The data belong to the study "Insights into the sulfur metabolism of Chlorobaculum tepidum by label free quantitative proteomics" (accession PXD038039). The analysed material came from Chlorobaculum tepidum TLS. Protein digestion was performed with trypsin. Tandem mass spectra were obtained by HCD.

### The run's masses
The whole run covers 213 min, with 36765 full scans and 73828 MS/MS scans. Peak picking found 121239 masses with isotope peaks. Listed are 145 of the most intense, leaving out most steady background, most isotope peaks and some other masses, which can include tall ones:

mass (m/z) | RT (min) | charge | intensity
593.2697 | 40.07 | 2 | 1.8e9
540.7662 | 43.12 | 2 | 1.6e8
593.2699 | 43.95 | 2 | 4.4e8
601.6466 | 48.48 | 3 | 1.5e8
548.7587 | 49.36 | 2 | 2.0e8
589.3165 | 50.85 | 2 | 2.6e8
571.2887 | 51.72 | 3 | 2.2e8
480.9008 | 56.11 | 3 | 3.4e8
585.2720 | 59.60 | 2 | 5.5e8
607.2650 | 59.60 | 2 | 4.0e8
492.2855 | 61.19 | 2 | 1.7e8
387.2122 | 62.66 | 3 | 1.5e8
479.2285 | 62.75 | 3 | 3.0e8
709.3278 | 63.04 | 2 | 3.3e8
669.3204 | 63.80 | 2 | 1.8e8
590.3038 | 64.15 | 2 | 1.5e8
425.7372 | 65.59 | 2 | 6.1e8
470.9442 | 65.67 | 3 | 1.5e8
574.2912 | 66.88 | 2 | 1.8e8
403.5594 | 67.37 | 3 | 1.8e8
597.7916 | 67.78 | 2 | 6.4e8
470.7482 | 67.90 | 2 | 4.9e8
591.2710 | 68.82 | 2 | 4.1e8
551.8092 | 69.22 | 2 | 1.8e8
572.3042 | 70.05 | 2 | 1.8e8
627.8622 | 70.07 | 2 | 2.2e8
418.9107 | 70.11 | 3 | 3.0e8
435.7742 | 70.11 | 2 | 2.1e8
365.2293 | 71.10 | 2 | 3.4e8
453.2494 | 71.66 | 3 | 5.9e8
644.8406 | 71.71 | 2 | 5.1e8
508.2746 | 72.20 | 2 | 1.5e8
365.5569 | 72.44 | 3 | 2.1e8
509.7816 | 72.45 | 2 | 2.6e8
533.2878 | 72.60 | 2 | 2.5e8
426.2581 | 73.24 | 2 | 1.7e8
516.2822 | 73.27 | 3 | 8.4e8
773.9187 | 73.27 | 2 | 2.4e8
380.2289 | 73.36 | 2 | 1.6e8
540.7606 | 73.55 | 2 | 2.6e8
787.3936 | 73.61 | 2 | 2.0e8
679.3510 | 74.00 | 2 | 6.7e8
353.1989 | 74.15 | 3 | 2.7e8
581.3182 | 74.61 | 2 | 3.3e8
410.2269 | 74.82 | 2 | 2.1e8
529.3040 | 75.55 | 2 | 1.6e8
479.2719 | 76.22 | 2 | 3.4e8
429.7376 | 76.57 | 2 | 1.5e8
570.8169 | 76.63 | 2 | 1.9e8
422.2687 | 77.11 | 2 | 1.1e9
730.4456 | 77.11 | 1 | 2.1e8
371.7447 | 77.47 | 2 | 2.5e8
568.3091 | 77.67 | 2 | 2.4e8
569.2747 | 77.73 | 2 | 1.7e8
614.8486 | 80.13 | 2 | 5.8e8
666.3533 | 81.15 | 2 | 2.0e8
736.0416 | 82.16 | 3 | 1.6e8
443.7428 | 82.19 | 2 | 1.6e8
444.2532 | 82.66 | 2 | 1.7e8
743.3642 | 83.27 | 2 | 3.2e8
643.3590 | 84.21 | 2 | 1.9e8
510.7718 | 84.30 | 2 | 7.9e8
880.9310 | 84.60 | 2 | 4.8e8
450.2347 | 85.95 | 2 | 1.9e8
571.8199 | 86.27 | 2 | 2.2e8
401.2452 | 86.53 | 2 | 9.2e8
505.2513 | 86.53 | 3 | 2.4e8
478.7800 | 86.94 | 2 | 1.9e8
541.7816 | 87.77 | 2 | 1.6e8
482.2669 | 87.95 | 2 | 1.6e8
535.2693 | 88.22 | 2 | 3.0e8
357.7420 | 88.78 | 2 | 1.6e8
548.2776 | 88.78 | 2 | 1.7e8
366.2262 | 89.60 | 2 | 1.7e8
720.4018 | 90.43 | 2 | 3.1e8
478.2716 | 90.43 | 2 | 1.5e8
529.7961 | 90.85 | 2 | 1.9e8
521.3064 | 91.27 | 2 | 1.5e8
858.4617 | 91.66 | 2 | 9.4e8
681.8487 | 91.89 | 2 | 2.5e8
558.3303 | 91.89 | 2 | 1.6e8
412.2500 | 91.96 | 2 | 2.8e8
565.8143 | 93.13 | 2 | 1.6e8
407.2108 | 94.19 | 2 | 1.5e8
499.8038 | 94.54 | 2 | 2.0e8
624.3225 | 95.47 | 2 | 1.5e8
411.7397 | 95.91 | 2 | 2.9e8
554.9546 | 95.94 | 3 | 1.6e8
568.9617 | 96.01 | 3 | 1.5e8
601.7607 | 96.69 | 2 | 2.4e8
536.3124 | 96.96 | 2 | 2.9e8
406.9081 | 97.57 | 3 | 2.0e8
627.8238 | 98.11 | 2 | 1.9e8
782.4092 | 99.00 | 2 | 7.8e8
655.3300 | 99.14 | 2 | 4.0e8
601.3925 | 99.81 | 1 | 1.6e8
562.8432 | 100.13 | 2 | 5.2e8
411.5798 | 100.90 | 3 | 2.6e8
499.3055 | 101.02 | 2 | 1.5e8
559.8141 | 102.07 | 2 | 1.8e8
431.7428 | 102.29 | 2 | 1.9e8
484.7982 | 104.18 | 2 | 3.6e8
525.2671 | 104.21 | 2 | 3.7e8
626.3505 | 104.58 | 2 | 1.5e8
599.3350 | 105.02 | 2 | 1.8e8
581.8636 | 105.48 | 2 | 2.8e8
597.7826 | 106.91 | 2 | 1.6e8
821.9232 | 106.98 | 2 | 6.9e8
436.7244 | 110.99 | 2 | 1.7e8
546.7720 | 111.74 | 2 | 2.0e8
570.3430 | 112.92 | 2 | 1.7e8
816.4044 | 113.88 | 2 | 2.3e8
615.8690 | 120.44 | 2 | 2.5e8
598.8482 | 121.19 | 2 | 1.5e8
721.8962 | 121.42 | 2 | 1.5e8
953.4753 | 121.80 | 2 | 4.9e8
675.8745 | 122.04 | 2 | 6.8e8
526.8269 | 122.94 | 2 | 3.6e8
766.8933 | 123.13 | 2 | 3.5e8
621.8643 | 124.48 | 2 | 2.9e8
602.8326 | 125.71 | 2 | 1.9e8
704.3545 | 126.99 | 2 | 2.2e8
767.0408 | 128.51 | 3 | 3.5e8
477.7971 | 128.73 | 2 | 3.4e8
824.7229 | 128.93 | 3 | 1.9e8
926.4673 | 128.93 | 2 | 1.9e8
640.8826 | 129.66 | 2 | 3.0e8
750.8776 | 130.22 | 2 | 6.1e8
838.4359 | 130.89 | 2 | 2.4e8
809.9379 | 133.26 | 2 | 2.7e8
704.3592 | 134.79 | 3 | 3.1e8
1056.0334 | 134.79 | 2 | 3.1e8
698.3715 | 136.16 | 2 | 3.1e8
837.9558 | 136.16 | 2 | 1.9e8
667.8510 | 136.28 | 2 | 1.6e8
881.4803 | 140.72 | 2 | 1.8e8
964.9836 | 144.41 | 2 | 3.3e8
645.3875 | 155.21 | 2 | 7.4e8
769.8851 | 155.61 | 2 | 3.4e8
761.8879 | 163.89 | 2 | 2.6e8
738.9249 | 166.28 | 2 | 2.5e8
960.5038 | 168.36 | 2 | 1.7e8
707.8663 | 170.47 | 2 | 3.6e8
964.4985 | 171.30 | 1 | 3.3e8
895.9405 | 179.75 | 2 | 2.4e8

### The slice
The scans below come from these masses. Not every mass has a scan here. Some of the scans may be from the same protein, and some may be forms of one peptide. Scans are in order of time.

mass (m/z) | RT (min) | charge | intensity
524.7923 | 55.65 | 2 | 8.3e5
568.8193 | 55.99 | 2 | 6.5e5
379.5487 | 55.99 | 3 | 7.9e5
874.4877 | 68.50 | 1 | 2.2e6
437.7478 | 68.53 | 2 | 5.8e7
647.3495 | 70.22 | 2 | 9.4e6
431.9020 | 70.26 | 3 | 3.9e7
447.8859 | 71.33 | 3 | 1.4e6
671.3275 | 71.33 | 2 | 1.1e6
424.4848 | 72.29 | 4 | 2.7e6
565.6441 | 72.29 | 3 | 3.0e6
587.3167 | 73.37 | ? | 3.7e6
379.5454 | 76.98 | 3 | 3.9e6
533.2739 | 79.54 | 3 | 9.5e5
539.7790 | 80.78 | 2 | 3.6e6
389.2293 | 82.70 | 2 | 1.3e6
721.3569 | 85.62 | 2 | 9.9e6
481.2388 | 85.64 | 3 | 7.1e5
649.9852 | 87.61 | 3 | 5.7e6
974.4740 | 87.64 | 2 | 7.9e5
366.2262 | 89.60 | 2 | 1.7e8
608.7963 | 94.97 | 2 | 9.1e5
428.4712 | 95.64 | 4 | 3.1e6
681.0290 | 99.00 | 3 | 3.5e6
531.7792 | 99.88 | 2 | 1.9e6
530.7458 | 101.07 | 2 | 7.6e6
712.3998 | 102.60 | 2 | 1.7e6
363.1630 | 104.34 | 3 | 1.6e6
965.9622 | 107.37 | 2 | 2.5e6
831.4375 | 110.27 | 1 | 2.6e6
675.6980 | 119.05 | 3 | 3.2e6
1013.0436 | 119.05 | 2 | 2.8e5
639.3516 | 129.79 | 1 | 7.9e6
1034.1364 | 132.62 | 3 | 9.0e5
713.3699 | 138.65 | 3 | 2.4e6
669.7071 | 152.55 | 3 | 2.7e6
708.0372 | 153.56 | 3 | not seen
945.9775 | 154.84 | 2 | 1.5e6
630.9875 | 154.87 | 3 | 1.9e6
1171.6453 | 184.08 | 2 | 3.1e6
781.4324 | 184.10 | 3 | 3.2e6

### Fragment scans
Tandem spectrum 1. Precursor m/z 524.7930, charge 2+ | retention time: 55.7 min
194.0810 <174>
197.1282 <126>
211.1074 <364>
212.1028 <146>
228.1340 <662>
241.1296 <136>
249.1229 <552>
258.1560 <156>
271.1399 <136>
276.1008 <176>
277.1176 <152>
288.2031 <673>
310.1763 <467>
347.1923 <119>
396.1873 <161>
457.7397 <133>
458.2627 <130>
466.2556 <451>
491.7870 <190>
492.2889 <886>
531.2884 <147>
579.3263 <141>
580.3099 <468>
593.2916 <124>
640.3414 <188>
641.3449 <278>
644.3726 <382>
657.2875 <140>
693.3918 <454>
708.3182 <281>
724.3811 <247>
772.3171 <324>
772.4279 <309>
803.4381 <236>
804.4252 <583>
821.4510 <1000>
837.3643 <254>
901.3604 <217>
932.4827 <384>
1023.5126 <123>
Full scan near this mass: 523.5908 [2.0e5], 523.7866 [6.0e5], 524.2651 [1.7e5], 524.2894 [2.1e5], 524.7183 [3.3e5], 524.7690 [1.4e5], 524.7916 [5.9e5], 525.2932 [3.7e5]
Fragment matches: {"310.1763": "y2", "580.3099": "y5", "693.3918": "y6", "821.4510": "y7", "228.1340": "b2", "640.3414": "b6", "804.4252": "y7-17", "932.4827": "y8-17", "211.1074": "b2-17", "271.1399": "NGV internal"}
Matches:
1. VQQINGVYK: very strong
Probable second peptide in the scan: FEDYM[Oxidation]AEK (2+), giving b2 277.1176, y3 347.1923, y5 657.2875, y6 772.3171, y7 901.3604

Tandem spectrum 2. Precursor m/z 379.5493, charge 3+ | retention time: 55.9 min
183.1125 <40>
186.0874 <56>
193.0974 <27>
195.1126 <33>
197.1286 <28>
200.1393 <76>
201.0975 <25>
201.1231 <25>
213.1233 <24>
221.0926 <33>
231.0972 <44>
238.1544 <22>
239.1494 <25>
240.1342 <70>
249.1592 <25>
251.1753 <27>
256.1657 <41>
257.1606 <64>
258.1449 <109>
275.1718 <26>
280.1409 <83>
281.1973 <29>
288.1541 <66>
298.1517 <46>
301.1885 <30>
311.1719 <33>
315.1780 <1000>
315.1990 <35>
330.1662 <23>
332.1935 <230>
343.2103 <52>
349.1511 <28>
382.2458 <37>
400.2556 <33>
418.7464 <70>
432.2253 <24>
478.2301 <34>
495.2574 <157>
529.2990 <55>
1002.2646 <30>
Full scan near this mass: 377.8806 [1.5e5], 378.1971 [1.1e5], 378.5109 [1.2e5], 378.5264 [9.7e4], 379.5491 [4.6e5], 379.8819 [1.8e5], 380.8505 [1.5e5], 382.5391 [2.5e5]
Fragment matches: {"275.1718": "y2", "332.1935": "y3", "495.2574": "y4", "200.1393": "b2", "400.2556": "b4", "529.2990": "b5", "257.1606": "y2-18", "258.1449": "y2-17", "478.2301": "y4-17", "183.1125": "b2-17", "281.1973": "b3-18", "382.2458": "b4-18", "330.1662": "VTE internal", "349.1511": "YGQ internal"}
Matches:
1. AKVTELYGQK: very strong

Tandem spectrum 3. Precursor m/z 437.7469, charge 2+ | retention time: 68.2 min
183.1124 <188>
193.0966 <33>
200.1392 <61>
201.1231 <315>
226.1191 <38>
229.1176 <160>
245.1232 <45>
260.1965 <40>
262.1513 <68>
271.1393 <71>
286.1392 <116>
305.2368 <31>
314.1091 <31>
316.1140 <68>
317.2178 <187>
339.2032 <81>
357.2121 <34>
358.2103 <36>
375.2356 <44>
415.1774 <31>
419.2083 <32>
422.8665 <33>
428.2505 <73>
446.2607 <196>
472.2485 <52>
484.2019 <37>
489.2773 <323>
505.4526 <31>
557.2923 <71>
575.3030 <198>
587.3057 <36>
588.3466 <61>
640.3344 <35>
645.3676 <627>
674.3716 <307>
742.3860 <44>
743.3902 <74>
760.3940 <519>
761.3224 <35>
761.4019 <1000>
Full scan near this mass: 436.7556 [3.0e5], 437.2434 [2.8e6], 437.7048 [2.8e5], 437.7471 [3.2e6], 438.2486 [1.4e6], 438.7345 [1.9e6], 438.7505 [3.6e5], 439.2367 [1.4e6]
Fragment matches: {"260.1965": "y2", "317.2178": "y3", "446.2607": "y4", "575.3030": "y5", "674.3716": "y6", "761.4019": "y7", "201.1231": "b2", "428.2505": "y4-18", "557.2923": "y5-18", "743.3902": "y7-18", "183.1124": "b2-18", "316.1140": "EEG internal"}
Matches:
1. ISVEEGLK: very strong
Probable second peptide in the scan: LDGVNLSR (2+), giving b2 229.1176, y2 262.1513, b3 286.1392, y3 375.2356, y4 489.2773, y5 588.3466, y6 645.3676, y7 760.3940

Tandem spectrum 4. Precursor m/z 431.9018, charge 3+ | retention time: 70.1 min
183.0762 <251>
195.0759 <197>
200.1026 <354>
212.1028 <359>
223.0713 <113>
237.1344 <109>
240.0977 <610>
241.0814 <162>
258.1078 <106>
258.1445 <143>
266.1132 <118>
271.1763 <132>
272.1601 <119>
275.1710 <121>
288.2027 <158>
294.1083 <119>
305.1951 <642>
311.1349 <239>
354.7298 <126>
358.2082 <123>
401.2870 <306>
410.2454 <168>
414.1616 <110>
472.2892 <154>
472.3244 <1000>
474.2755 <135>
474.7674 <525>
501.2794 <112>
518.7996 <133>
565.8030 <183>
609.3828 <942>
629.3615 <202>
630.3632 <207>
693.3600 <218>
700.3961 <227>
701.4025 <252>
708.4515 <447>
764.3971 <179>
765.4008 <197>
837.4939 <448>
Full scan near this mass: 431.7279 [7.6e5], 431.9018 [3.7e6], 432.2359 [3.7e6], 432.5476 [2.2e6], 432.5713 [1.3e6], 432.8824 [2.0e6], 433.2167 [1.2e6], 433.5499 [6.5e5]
Fragment matches: {"288.2027": "y2", "401.2870": "y3", "472.3244": "y4", "609.3828": "y5", "305.1951": "y5^2", "708.4515": "y6", "354.7298": "y6^2", "837.4939": "y7", "518.7996": "y9^2", "258.1078": "b2", "271.1763": "y2-17", "410.2454": "y7-18^2", "474.2755": "y8-18^2", "474.7674": "y8-17^2", "240.0977": "b2-18", "241.0814": "b2-17", "311.1349": "b3-18", "200.1026": "QA internal", "237.1344": "VH internal"}
Matches:
1. EQAQEVHALIR: very strong

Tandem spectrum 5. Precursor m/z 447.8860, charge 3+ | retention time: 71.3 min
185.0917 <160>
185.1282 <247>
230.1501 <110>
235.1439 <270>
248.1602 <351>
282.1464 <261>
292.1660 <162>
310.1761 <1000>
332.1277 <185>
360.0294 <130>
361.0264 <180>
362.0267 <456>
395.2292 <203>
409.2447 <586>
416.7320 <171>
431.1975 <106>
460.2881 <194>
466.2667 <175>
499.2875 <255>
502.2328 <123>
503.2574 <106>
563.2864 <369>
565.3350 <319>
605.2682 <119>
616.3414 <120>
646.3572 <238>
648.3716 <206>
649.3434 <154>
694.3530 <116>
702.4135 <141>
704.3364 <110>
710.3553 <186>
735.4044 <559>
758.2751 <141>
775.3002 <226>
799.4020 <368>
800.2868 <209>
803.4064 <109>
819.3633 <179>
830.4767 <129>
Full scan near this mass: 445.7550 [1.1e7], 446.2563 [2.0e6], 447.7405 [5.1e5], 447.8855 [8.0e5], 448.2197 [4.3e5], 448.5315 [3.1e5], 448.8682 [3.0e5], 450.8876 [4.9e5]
Fragment matches: {"310.1761": "y2", "409.2447": "y3", "565.3350": "y5", "292.1660": "y2-18"}
Matches:
1. NDERFDGVVYK: strong

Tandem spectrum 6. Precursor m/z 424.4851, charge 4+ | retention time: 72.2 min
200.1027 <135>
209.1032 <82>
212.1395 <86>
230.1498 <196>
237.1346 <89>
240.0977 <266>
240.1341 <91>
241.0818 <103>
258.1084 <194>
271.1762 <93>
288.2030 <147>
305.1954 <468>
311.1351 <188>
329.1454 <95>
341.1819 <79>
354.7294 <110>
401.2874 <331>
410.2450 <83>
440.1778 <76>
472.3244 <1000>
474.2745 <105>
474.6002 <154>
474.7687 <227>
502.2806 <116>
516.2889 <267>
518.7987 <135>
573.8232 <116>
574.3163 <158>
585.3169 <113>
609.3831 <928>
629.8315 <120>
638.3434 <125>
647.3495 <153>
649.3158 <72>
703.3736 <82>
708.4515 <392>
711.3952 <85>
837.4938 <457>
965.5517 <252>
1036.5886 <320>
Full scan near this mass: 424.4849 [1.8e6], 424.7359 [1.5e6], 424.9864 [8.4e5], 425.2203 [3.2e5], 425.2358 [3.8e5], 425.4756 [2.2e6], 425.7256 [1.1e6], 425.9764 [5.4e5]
Relative to scan 4, this peptide measures about 401.23 Da heavier. Shared peaks include that scan's y3, y4, y5, y5^2, y6, y6^2, y7 and y9^2.
Fragment matches: {"288.2030": "y2", "401.2874": "y3", "472.3244": "y4", "609.3831": "y5", "305.1954": "y5^2", "708.4515": "y6", "354.7294": "y6^2", "837.4938": "y7", "965.5517": "y8", "1036.5886": "y9", "518.7987": "y9^2", "647.3495": "y11^2", "711.3952": "y12^2", "474.6002": "y12^3", "271.1762": "y2-17", "410.2450": "y7-18^2", "474.2745": "y8-18^2", "474.7687": "y8-17^2", "573.8232": "y10-18^2", "574.3163": "y10-17^2", "638.3434": "y11-18^2", "200.1027": "QA internal", "209.1032": "HA internal", "212.1395": "TK-18 internal", "230.1498": "TK internal", "237.1346": "VH internal", "240.0977": "EQ-18 internal", "258.1084": "EQ internal", "311.1351": "EQA-18 internal", "329.1454": "EQA internal"}
Matches:
1. TATKEQAQEVHALIR: very strong

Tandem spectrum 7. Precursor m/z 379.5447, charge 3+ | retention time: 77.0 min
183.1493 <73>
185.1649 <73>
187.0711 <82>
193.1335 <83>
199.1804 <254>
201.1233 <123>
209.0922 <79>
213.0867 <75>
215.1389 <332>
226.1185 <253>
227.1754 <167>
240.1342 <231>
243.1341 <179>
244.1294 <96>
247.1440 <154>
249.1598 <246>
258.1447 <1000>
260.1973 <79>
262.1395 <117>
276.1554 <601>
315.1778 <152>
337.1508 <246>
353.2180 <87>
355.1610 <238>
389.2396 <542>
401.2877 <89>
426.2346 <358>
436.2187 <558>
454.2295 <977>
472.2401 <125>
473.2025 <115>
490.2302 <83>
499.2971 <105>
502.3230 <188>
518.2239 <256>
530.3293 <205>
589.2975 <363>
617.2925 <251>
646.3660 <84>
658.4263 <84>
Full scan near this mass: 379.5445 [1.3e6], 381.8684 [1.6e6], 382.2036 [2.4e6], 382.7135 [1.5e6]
Fragment matches: {"276.1554": "y2", "389.2396": "y3", "502.3230": "y4", "472.2401": "b4", "258.1447": "y2-18", "355.1610": "b3-18", "454.2295": "b4-18", "617.2925": "b5-18", "199.1804": "LL-28 internal", "215.1389": "LE-28 internal", "227.1754": "LL internal", "243.1341": "LE internal", "244.1294": "DK internal"}
Matches:
1. EDKVYLLEK: very strong

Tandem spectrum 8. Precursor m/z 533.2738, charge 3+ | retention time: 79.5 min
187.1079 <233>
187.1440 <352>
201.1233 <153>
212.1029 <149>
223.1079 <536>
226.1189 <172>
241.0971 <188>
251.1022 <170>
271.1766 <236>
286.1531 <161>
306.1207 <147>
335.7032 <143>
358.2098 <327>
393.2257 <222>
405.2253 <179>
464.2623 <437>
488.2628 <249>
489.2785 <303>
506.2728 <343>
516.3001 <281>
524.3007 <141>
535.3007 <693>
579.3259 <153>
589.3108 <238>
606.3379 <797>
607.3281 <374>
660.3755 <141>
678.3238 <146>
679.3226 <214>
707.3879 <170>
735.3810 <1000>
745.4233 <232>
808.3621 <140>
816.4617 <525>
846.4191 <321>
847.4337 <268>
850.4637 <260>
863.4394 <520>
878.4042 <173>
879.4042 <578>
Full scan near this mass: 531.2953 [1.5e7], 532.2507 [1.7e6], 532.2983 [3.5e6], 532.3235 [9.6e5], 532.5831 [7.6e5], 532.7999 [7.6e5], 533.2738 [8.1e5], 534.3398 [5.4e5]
Fragment matches: {"393.2257": "y3", "464.2623": "y4", "535.3007": "y5", "606.3379": "y6", "405.2253": "b3", "506.2728": "b4", "735.3810": "b6", "863.4394": "b7", "488.2628": "b4-18", "589.3108": "b5-18", "846.4191": "b7-17", "707.3879": "a6"}
Matches:
1. RTFTTQQEAAAFAR: very strong

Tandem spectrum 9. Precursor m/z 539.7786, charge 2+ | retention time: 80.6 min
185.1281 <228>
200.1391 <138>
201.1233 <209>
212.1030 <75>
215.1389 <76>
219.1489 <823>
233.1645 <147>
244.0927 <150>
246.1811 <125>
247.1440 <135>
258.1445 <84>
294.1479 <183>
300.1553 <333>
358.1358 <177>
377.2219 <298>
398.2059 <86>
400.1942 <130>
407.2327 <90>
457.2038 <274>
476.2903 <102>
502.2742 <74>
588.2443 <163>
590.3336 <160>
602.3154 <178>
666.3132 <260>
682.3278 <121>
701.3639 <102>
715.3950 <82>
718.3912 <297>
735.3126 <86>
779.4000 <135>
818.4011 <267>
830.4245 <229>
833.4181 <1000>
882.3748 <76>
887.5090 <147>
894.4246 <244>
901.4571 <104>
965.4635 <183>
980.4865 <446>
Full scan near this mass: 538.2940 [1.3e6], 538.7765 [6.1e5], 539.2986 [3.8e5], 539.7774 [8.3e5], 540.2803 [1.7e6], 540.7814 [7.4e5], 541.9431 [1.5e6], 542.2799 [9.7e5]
Fragment matches: {"294.1479": "y2", "407.2327": "y3", "666.3132": "y6", "779.4000": "y7", "894.4246": "y8", "965.4635": "y9", "185.1281": "b2", "300.1553": "b3", "602.3154": "y6-64", "715.3950": "y7-64", "830.4245": "y8-64", "901.4571": "y9-64", "258.1445": "IGS internal"}
Matches:
1. IADIGSDLM[Oxidation]K: very strong
Probable second peptide in the scan: VFDQNVMVK (2+), giving y2 246.1811, b2 247.1440, y3 377.2219, y4 476.2903, y5 590.3336, y6 718.3912, y7 833.4181, y8 980.4865

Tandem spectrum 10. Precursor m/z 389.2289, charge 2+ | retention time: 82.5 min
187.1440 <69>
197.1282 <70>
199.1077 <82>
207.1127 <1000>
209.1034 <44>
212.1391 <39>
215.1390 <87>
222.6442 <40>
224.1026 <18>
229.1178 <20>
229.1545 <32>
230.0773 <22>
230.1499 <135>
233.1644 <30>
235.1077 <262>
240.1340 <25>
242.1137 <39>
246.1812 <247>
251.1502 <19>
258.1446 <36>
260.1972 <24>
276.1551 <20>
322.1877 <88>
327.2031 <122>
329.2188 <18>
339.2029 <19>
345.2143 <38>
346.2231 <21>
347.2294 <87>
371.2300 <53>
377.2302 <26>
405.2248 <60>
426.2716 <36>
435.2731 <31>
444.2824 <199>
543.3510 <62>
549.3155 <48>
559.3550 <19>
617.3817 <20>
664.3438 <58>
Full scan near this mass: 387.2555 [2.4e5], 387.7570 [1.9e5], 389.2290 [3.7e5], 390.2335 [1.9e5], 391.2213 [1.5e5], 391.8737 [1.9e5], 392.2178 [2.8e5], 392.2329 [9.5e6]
Fragment matches: {"246.1812": "y2", "347.2294": "y3", "444.2824": "y4", "222.6442": "y4^2", "543.3510": "y5", "235.1077": "b2", "229.1545": "y2-17", "329.2188": "y3-18", "426.2716": "y4-18", "207.1127": "a2", "197.1282": "VP internal", "199.1077": "PT internal", "212.1391": "TK-18 internal", "230.1499": "TK internal", "327.2031": "PTK internal"}
Matches:
1. SFVPTKV: strong

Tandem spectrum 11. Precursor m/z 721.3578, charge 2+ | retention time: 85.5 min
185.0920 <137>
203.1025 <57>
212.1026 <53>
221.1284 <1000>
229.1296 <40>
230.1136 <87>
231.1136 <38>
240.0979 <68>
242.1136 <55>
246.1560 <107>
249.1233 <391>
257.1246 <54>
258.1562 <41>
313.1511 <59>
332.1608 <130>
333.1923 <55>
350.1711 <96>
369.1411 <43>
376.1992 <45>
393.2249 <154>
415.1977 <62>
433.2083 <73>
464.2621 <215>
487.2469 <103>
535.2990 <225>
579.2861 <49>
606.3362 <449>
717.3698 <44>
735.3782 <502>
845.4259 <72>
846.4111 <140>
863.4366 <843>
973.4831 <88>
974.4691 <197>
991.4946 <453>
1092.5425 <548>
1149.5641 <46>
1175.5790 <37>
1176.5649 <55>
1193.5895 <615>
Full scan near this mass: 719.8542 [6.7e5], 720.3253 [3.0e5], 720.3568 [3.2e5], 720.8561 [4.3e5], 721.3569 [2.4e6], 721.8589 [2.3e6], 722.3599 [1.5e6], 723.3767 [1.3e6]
Against scan 8, this peptide measures about 156.10 Da lighter. Shared peaks include that scan's y3, y4, y5 and y6. Moved by the same mass: scan 8's b3 to 249.1233 (b2 here), b4 to 350.1711 (b3 here).
Fragment matches: {"246.1560": "y2", "393.2249": "y3", "464.2621": "y4", "535.2990": "y5", "606.3362": "y6", "735.3782": "y7", "863.4366": "y8", "991.4946": "y9", "1092.5425": "y10", "1193.5895": "y11", "249.1233": "b2", "350.1711": "b3", "229.1296": "y2-17", "376.1992": "y3-17", "717.3698": "y7-18", "845.4259": "y8-18", "846.4111": "y8-17", "973.4831": "y9-18", "974.4691": "y9-17", "487.2469": "y9-18^2", "1175.5790": "y11-18", "1176.5649": "y11-17", "231.1136": "b2-18", "332.1608": "b3-18", "433.2083": "b4-18", "221.1284": "a2", "185.0920": "TT-18 internal", "203.1025": "TT internal", "212.1026": "TQ-18 internal", "230.1136": "TQ internal", "257.1246": "QQ internal"}
Matches:
1. TFTTQQEAAAFAR: very strong

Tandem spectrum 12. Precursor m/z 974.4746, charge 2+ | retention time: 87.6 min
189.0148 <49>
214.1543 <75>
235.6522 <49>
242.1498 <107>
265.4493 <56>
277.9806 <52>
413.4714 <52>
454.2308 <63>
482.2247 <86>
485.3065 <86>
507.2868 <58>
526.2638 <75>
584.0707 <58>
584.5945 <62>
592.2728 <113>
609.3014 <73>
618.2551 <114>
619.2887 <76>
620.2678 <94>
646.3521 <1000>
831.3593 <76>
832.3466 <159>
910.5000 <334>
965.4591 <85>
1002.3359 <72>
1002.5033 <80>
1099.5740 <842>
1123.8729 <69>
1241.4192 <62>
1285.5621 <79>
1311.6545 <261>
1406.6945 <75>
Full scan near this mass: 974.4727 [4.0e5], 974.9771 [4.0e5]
Fragment matches: {"646.3521": "y6", "1099.5740": "y10", "1311.6545": "y12", "242.1498": "b2", "482.2247": "b4-18", "619.2887": "b5-18", "620.2678": "b5-17", "831.3593": "b7-18", "832.3466": "b7-17", "1285.5621": "b11-17", "214.1543": "a2", "454.2308": "DPQL internal"}
Matches:
1. QLEEHPDPQLDPISSSR: strong

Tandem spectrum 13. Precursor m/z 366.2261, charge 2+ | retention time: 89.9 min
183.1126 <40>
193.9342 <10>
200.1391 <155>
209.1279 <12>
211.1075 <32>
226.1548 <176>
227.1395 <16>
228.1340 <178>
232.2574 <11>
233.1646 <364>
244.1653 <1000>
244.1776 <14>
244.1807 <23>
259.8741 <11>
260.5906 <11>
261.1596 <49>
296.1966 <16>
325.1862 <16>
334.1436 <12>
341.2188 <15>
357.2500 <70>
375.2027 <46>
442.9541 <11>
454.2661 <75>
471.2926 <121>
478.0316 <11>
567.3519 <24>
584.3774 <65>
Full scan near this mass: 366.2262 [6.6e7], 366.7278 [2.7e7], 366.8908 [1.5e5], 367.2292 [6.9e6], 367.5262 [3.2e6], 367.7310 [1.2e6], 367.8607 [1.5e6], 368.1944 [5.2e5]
Fragment matches: {"244.1653": "y2", "357.2500": "y3", "375.2027": "b4", "226.1548": "y2-18", "227.1395": "y2-17", "233.1646": "LF-28 internal", "261.1596": "LF internal"}
Matches:
1. GLFGIPK: moderate

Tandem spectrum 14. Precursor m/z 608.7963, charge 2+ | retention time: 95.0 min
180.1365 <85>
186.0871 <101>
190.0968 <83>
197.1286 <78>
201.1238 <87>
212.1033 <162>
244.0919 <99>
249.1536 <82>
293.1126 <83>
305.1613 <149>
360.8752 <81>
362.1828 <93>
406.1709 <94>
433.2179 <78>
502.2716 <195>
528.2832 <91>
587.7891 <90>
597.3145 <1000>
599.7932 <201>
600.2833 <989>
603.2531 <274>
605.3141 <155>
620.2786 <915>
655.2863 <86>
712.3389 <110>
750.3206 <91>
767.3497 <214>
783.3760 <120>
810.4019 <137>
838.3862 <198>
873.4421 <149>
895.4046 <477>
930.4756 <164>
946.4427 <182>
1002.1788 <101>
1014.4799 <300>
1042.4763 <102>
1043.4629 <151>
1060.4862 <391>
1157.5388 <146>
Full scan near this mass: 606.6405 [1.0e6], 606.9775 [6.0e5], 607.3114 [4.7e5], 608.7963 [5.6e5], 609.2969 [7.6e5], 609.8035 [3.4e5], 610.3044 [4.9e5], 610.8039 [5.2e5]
Fragment matches: {"597.3145": "y5", "712.3389": "y6", "783.3760": "y7", "946.4427": "y8", "1060.4862": "y9", "620.2786": "b5", "767.3497": "b6", "838.3862": "b7", "895.4046": "b8", "1042.4763": "b9", "305.1613": "y2-17", "362.1828": "y3-17", "433.2179": "y4-17", "1043.4629": "y9-17", "603.2531": "b5-17", "750.3206": "b6-17", "1014.4799": "a9", "599.7932": "p-18^2", "600.2833": "p-17^2"}
Matches:
1. RNYADFAGFR: very strong

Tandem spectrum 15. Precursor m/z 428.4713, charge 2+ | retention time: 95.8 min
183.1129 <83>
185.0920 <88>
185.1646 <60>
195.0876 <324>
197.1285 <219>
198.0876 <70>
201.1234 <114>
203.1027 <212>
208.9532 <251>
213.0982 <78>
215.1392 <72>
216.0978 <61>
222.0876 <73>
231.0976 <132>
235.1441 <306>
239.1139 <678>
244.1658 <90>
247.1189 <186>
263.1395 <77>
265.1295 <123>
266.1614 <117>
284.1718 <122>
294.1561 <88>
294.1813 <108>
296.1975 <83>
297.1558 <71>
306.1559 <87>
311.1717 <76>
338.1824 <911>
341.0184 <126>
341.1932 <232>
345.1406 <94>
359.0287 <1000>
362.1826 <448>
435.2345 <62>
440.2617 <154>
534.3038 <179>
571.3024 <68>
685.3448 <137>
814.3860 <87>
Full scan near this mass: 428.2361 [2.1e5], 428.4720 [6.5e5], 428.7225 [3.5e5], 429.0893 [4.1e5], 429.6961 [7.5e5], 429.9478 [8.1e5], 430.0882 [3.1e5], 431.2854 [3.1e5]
Fragment matches: none
Matches: not identified

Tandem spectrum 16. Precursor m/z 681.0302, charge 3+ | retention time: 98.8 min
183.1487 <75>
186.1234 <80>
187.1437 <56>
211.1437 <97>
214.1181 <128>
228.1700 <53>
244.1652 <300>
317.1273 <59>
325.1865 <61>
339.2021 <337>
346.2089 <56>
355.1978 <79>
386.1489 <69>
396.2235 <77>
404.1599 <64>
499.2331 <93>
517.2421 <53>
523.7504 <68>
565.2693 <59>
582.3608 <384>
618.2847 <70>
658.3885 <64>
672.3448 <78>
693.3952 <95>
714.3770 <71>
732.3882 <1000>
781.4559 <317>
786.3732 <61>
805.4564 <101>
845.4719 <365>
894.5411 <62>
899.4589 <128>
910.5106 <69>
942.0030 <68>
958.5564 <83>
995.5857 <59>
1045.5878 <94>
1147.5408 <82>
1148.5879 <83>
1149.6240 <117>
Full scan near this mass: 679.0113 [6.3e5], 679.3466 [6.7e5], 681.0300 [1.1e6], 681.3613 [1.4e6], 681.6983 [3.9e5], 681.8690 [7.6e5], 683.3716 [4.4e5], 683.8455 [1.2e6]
Fragment matches: {"244.1652": "y2", "582.3608": "y5", "781.4559": "y7", "894.5411": "y8", "995.5857": "y9", "942.0030": "y17^2", "618.2847": "b6", "786.3732": "b8", "899.4589": "b9", "523.7504": "b10^2", "1147.5408": "b11", "355.1978": "y3-17", "693.3952": "y6-17", "565.2693": "b11-18^2", "339.2021": "QPL internal"}
Matches:
1. ASSESRPALM[Oxidation]TIAQPLQPK: very strong

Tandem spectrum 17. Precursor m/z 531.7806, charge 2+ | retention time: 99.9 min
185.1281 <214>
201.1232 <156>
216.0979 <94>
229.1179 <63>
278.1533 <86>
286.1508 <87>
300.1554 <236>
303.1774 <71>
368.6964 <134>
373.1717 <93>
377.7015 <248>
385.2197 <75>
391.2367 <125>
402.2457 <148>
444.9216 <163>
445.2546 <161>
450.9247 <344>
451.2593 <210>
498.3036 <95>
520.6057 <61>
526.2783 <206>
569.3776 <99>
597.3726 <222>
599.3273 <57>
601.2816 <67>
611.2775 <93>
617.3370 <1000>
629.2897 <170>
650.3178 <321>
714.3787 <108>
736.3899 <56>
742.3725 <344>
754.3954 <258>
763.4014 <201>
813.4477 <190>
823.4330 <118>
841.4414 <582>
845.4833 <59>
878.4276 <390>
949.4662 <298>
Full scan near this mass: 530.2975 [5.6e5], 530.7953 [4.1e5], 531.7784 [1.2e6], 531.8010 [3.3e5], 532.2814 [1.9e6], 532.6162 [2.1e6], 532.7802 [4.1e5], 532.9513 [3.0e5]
Relative to scan 9, the neutral mass is about 16.00 Da lighter. Shared peaks include scan 9's b2 and b3. Moved by the same mass: that scan's y2 to 278.1533, y3 to 391.2367, y6 to 650.3178, y7 to 763.4014, y8 to 878.4276.
Fragment matches: {"278.1533": "y2", "391.2367": "y3", "650.3178": "y6", "763.4014": "y7", "878.4276": "y8", "949.4662": "y9", "185.1281": "b2", "300.1554": "b3", "373.1717": "DIGS internal"}
Matches:
1. IADIGSDLMK: very strong
Probable second peptide in the scan: EDLRDLVHSQVQR (3+), giving y2 303.1774, y3 402.2457, y5 617.3370, b5 629.2897, b6 742.3725, y6 754.3954, b7 841.4414

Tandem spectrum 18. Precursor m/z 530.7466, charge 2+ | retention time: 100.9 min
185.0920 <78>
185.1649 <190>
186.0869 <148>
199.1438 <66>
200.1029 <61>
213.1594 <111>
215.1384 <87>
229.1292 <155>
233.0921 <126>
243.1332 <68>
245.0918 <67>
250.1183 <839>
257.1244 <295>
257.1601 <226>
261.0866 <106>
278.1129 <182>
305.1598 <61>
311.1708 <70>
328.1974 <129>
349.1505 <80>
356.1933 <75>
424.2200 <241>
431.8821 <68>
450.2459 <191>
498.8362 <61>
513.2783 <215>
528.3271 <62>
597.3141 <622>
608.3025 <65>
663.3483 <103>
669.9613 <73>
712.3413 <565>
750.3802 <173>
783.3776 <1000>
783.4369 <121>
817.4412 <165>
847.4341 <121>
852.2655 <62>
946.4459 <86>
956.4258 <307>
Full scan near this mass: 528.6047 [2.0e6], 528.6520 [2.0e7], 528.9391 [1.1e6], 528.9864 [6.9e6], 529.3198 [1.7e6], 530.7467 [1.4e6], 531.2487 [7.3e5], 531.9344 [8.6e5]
Against scan 14, this peptide measures about 156.10 Da lighter. Recurring here: that scan's y5, y6, y7 and y8.
Fragment matches: {"450.2459": "y4", "597.3141": "y5", "712.3413": "y6", "783.3776": "y7", "946.4459": "y8", "278.1129": "b2", "349.1505": "b3", "305.1598": "y2-17", "261.0866": "b2-17", "250.1183": "a2"}
Matches:
1. NYADFAGFR: very strong

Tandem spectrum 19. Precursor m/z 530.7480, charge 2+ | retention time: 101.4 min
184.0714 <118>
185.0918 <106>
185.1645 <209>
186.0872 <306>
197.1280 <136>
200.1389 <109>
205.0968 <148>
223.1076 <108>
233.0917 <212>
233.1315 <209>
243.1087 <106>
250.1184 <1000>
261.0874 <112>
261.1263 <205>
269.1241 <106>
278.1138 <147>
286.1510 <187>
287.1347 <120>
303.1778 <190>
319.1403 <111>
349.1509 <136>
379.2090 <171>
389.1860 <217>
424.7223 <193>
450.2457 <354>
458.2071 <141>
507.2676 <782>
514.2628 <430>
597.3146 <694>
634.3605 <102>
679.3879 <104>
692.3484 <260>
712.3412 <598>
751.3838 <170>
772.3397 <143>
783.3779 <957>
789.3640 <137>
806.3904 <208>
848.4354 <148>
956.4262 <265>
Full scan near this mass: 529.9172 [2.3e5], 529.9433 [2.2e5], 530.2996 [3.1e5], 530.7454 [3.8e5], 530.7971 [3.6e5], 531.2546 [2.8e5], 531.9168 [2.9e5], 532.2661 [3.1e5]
Same precursor as scan 18. Shared peaks include scan 18's b2, b3, y4, y5, y6 and y7.
Fragment matches: {"379.2090": "y3", "450.2457": "y4", "597.3146": "y5", "712.3412": "y6", "783.3779": "y7", "278.1138": "b2", "349.1509": "b3", "261.0874": "b2-17", "250.1184": "a2", "205.0968": "GF internal"}
Matches:
1. NYADFAGFR: very strong

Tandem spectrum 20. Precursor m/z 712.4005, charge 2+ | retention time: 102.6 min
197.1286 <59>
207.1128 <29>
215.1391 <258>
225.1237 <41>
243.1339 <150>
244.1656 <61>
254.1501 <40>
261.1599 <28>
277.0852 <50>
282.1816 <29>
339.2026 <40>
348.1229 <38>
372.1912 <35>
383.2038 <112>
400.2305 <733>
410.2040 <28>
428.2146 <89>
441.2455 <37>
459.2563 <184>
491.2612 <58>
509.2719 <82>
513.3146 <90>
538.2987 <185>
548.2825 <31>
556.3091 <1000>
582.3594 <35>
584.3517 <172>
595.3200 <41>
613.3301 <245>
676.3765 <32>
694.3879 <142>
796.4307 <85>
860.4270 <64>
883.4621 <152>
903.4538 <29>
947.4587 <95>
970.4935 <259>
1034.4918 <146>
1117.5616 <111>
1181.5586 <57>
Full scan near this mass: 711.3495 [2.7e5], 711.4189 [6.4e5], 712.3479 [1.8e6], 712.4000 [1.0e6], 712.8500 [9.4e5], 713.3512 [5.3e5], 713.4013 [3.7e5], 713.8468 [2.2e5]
Fragment matches: none
Matches: no peptide assigned

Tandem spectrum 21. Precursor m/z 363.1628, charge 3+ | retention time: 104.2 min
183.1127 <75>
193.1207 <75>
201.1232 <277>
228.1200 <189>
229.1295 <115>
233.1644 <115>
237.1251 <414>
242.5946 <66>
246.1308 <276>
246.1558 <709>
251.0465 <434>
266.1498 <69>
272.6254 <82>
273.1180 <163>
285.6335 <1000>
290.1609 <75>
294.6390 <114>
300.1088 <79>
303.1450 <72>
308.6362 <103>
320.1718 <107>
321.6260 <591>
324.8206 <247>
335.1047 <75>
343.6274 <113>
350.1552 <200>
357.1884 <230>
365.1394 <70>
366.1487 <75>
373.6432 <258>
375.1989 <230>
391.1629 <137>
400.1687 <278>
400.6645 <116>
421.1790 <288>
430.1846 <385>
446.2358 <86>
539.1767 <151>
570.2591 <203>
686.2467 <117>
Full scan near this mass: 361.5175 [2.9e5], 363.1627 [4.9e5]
Fragment matches: none
Matches: unknown

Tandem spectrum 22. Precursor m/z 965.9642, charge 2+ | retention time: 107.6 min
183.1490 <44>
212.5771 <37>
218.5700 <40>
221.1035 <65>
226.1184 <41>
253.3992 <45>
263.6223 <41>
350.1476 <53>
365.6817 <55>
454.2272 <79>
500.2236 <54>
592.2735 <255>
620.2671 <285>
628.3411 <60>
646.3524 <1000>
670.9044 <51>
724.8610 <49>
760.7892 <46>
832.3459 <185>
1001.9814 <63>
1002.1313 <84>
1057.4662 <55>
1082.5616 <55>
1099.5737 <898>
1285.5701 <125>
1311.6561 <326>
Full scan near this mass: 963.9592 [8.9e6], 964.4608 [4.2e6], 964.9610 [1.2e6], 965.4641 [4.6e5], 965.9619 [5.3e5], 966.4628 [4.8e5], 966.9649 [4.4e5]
Compared with scan 12, this peptide measures about 17.02 Da lighter. The peaks in common include scan 12's y6, y10 and y12.
Fragment matches: {"646.3524": "y6", "1099.5737": "y10", "1311.6561": "y12", "724.8610": "y13^2", "620.2671": "b5", "832.3459": "b7", "1057.4662": "b9", "1285.5701": "b11", "628.3411": "y6-18", "592.2735": "a5", "226.1184": "PQ internal", "350.1476": "HPD internal", "454.2272": "DPQL internal"}
Matches:
1. [Gln->pyro-Glu]-QLEEHPDPQLDPISSSR: strong

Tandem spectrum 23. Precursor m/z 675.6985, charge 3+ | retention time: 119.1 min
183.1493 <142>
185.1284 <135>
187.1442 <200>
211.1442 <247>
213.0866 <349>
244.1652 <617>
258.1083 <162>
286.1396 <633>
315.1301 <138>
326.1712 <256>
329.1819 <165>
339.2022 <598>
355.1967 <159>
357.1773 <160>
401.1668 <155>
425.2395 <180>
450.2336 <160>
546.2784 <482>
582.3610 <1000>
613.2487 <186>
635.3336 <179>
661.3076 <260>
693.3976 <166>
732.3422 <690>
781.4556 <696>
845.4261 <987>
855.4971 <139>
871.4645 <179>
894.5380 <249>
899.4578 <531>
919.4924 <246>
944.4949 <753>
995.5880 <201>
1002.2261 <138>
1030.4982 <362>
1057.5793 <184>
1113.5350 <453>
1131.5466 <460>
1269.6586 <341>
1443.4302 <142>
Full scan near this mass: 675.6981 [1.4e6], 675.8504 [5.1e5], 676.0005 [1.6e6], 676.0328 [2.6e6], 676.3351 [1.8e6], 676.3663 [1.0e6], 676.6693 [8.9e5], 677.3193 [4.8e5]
Against scan 16, this peptide measures about 16.00 Da lighter. Recurring here: scan 16's b9, y2, y5, y7, y8 and y9. Moved by the same mass: scan 16's b11 to 1131.5466.
Fragment matches: {"244.1652": "y2", "582.3610": "y5", "781.4556": "y7", "894.5380": "y8", "995.5880": "y9", "899.4578": "b9", "450.2336": "b9^2", "1030.4982": "b10", "1131.5466": "b11", "355.1967": "y3-17", "693.3976": "y6-17", "1113.5350": "b11-18", "871.4645": "a9", "339.2022": "QPL internal"}
Matches:
1. ASSESRPALMTIAQPLQPK: strong
Probable second peptide in the scan: VADALGDDPDIVIADAHYR (3+), giving b3 286.1396, b4 357.1773, y4 546.2784, y5 661.3076, y6 732.3422, y7 845.4261, y8 944.4949, y9 1057.5793, y11 1269.6586

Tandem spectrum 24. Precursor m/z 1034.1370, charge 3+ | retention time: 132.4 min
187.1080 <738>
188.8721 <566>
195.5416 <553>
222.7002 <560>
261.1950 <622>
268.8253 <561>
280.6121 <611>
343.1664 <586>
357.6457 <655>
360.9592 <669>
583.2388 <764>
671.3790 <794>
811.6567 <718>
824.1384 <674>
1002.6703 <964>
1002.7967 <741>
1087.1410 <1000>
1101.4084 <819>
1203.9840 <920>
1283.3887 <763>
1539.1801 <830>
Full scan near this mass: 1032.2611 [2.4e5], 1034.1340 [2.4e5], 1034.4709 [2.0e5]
Fragment matches: none
Matches: no reliable match

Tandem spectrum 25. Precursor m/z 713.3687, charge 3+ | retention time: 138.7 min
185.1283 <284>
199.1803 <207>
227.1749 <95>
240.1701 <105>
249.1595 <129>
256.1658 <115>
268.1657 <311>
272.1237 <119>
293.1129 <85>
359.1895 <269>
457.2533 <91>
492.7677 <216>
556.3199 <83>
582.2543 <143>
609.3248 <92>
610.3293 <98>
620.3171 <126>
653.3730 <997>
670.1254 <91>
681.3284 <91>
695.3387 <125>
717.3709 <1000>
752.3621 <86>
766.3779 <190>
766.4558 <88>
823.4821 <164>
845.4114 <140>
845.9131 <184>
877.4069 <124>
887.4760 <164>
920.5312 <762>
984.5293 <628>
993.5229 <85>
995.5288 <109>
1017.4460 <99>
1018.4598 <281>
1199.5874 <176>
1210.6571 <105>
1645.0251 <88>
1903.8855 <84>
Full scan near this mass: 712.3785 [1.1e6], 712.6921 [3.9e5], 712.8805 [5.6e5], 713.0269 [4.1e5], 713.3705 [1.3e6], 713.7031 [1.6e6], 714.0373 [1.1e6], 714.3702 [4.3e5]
Fragment matches: {"620.3171": "y5", "717.3709": "y6", "359.1895": "y6^2", "887.4760": "y8", "984.5293": "y9", "492.7677": "y9^2", "185.1283": "b2", "256.1658": "b3", "695.3387": "b6", "766.3779": "b7", "457.2533": "y4-64", "556.3199": "y5-64", "653.3730": "y6-64", "766.4558": "y7-64", "823.4821": "y8-64", "920.5312": "y9-64", "268.1657": "PGL internal"}
Matches:
1. LAAYEFAVSTTPGLPVM[Oxidation]QAR: strong

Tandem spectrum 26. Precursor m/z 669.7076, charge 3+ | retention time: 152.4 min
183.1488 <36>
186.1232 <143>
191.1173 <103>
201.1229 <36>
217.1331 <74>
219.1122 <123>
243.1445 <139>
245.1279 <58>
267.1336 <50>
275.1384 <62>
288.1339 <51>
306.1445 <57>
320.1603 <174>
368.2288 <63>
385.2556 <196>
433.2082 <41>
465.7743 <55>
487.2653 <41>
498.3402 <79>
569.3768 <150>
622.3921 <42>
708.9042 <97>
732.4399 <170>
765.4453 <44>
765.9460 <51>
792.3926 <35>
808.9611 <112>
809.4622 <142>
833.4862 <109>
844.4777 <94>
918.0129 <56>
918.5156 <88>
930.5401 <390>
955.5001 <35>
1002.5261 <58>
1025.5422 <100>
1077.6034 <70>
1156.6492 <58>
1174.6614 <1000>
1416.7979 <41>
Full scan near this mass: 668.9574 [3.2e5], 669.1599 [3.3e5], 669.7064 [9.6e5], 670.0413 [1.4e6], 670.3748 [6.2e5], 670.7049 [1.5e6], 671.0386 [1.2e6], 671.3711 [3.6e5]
Fragment matches: {"385.2556": "y3", "498.3402": "y4", "569.3768": "y5", "732.4399": "y6", "833.4862": "y7", "930.5401": "y8", "465.7743": "y8^2", "1077.6034": "y9", "1174.6614": "y10", "1416.7979": "y13", "708.9042": "y13^2", "765.4453": "y14^2", "808.9611": "y15^2", "844.4777": "y16^2", "918.0129": "y17^2", "320.1603": "b3", "368.2288": "y3-17", "1156.6492": "y10-18", "186.1232": "GK internal", "191.1173": "AF-28 internal", "201.1229": "SL internal", "217.1331": "PF-28 internal", "219.1122": "AF internal", "243.1445": "GGK internal", "245.1279": "PF internal", "288.1339": "FAS-18 internal", "306.1445": "FAS internal", "433.2082": "PTYA internal", "765.9460": "y14^2 isotope", "809.4622": "y15^2 isotope", "918.5156": "y17^2 isotope"}
Matches:
1. TAFASLGGKPFPTYAIPLR: very strong

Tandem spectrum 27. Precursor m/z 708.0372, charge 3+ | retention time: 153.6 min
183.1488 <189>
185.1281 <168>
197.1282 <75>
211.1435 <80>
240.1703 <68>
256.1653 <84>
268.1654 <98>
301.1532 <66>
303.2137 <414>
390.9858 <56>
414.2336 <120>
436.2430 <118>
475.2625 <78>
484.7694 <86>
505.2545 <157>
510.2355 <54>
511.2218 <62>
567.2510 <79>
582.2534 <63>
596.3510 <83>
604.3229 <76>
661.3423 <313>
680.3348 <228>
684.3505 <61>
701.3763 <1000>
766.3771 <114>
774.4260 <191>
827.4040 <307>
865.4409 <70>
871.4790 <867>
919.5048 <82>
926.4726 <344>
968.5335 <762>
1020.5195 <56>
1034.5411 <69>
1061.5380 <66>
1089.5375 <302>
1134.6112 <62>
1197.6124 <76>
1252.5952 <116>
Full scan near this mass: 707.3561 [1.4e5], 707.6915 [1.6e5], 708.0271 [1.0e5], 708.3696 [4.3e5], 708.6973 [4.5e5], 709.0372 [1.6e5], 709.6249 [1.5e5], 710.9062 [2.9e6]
Compared with scan 25, the neutral mass is about 15.99 Da lighter. Shared peaks include scan 25's b2, b3 and b7. Shifted by that mass, divided by the ion's charge: that scan's y5 to 604.3229, y6 to 701.3763, y8 to 871.4790, y9 to 968.5335, y9^2 to 484.7694.
Fragment matches: {"505.2545": "y4", "604.3229": "y5", "701.3763": "y6", "871.4790": "y8", "436.2430": "y8^2", "968.5335": "y9", "484.7694": "y9^2", "185.1281": "b2", "256.1653": "b3", "766.3771": "b7", "865.4409": "b8", "684.3505": "y6-17", "183.1488": "LP-28 internal", "197.1282": "PV internal", "211.1435": "LP internal", "268.1654": "PGL internal", "511.2218": "AYEF internal"}
Matches:
1. LAAYEFAVSTTPGLPVMQAR: strong
Probable second peptide in the scan: DSAVHGIFVYYPIWGDKR (3+), giving y2 303.2137, y4 475.2625, b6 567.2510, y5 661.3423, b7 680.3348, y6 774.4260, b8 827.4040, b9 926.4726, y8 1034.5411, b10 1089.5375, b11 1252.5952

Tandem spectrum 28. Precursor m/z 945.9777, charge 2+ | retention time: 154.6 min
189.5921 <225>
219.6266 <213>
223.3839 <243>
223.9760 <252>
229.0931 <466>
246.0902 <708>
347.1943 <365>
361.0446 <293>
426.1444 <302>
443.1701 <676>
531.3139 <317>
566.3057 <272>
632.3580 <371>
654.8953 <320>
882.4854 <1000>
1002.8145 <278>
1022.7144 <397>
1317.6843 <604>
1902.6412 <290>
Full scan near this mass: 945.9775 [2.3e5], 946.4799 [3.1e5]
Fragment matches: {"347.1943": "y3", "531.3139": "y5", "632.3580": "y6", "1317.6843": "y13", "246.0902": "b2", "443.1701": "b4-18", "229.0931": "NN internal"}
Matches:
1. MNNTIAESVDLATAIAEK: strong

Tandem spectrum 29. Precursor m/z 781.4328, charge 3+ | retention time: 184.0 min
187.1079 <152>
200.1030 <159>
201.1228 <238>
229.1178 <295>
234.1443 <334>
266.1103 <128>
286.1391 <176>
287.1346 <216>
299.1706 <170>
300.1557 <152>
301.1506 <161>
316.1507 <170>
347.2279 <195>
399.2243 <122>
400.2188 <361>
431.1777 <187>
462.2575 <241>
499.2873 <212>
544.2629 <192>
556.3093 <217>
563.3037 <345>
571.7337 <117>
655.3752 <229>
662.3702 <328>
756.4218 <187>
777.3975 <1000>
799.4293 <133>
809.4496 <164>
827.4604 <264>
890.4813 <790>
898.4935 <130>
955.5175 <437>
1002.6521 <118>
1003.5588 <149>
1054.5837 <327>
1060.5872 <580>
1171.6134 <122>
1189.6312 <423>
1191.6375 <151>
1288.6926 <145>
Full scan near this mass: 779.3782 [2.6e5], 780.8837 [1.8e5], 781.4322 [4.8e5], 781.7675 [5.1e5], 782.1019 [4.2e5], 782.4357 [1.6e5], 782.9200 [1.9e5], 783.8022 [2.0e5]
Fragment matches: {"234.1443": "y2", "347.2279": "y3", "462.2575": "y4", "563.3037": "y5", "662.3702": "y6", "777.3975": "y7", "890.4813": "y8", "1003.5588": "y9", "1060.5872": "y10", "1189.6312": "y11", "1288.6926": "y12", "556.3093": "b6", "655.3752": "b7", "756.4218": "b8", "827.4604": "b9", "955.5175": "b10", "1054.5837": "b11", "1171.6134": "y11-18", "809.4496": "b9-18", "200.1030": "AQ internal", "201.1228": "VT internal", "229.1178": "VE internal", "286.1391": "VEG internal", "287.1346": "TGQ internal", "299.1706": "GQI internal", "300.1557": "EGL internal", "301.1506": "TAQ internal", "316.1507": "DVT internal", "399.2243": "VEGL internal", "400.2188": "TGQI internal", "431.1777": "DVTD internal"}
Matches:
1. GVTGQIVTAQVVEGLIDVTDISK: very strong

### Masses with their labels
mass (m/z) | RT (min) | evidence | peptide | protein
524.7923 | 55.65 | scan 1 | VQQINGVYK | SPOR domain-containing protein (Q8KCC6)
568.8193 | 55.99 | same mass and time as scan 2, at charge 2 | AKVTELYGQK | tpiA
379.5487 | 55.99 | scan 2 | AKVTELYGQK | tpiA
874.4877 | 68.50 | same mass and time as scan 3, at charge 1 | ISVEEGLK | pdaD
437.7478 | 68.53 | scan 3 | ISVEEGLK | pdaD
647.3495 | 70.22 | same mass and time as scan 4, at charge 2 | EQAQEVHALIR | tpiA
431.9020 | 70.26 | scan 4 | EQAQEVHALIR | tpiA
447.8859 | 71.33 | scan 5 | NDERFDGVVYK | NADH:ubiquinone oxidoreductase intermediate-associated protein 30 domain-containing protein (Q8KAS2)
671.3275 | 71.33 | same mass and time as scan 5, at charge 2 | NDERFDGVVYK | NADH:ubiquinone oxidoreductase intermediate-associated protein 30 domain-containing protein (Q8KAS2)
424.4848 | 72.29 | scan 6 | TATKEQAQEVHALIR | tpiA
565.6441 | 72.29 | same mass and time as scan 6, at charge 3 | TATKEQAQEVHALIR | tpiA
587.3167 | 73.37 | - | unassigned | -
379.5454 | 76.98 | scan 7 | EDKVYLLEK | SPOR domain-containing protein (Q8KCC6)
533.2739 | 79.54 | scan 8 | RTFTTQQEAAAFAR | SPOR domain-containing protein (Q8KCC6)
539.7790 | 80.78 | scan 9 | IADIGSDLM[Oxidation]K | hppA
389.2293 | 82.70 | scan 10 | SFVPTKV | pdaD
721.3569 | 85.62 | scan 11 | TFTTQQEAAAFAR | SPOR domain-containing protein (Q8KCC6)
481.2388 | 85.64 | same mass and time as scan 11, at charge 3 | TFTTQQEAAAFAR | SPOR domain-containing protein (Q8KCC6)
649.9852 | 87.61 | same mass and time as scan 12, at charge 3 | QLEEHPDPQLDPISSSR | SPOR domain-containing protein (Q8KCC6)
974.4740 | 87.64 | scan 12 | QLEEHPDPQLDPISSSR | SPOR domain-containing protein (Q8KCC6)
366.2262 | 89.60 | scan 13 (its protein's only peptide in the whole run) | GLFGIPK (uncertain) | DUF2141 domain-containing protein (Q8KD37), if the peptide is right (rests on one peptide)
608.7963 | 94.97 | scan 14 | RNYADFAGFR | NADH:ubiquinone oxidoreductase intermediate-associated protein 30 domain-containing protein (Q8KAS2)
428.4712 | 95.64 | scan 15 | unassigned | -
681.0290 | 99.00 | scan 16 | ASSESRPALM[Oxidation]TIAQPLQPK | SPOR domain-containing protein (Q8KCC6)
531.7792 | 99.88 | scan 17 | IADIGSDLMK | hppA
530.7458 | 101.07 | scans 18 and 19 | NYADFAGFR | NADH:ubiquinone oxidoreductase intermediate-associated protein 30 domain-containing protein (Q8KAS2)
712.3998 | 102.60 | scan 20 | unassigned | -
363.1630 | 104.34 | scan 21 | unassigned | -
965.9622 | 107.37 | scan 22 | [Gln->pyro-Glu]-QLEEHPDPQLDPISSSR | SPOR domain-containing protein (Q8KCC6)
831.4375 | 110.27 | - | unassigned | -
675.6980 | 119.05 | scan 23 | ASSESRPALMTIAQPLQPK | SPOR domain-containing protein (Q8KCC6)
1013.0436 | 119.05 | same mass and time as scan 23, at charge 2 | ASSESRPALMTIAQPLQPK | SPOR domain-containing protein (Q8KCC6)
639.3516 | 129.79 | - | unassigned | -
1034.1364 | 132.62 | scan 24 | unassigned | -
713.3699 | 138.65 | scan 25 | LAAYEFAVSTTPGLPVM[Oxidation]QAR | SPOR domain-containing protein (Q8KCC6)
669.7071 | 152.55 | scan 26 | TAFASLGGKPFPTYAIPLR | hppA
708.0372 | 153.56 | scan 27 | LAAYEFAVSTTPGLPVMQAR | SPOR domain-containing protein (Q8KCC6)
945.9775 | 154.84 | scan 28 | MNNTIAESVDLATAIAEK | tpiA
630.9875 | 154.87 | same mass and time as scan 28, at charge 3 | MNNTIAESVDLATAIAEK | tpiA
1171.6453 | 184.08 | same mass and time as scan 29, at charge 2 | GVTGQIVTAQVVEGLIDVTDISK | tpiA
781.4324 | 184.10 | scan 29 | GVTGQIVTAQVVEGLIDVTDISK | tpiA

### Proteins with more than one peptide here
- Scans 1, 7, 8, 11, 12, 16, 22, 23, 25 and 27: 7 peptides of SPOR domain-containing protein (CT1496, Q8KCC6). These scans cover residues 52-60, 92-147, 220-228 and 233-246 of its 259 residues.
- Scans 2, 4, 6, 28 and 29: 5 peptides of Triosephosphate isomerase (tpiA, Q8KCH7). These scans cover residues 7-24, 133-155 and 171-195 of its 245 residues.
- Scans 3 and 10: 2 peptides of Probable pyruvoyl-dependent arginine decarboxylase (pdaD, Q8KEX0). These scans cover residues 2-8 and 52-59 of its 181 residues.
- Scans 5, 14, 18 and 19: 3 peptides of NADH:ubiquinone oxidoreductase intermediate-associated protein 30 domain-containing protein (CT2083, Q8KAS2). These scans cover residues 61-70 and 86-96 of its 171 residues.
- Scans 9, 17 and 26: 2 peptides of K(+)-insensitive pyrophosphate-energized proton pump (hppA, Q8KDT8). These scans cover residues 110-128 and 185-194 of its 750 residues.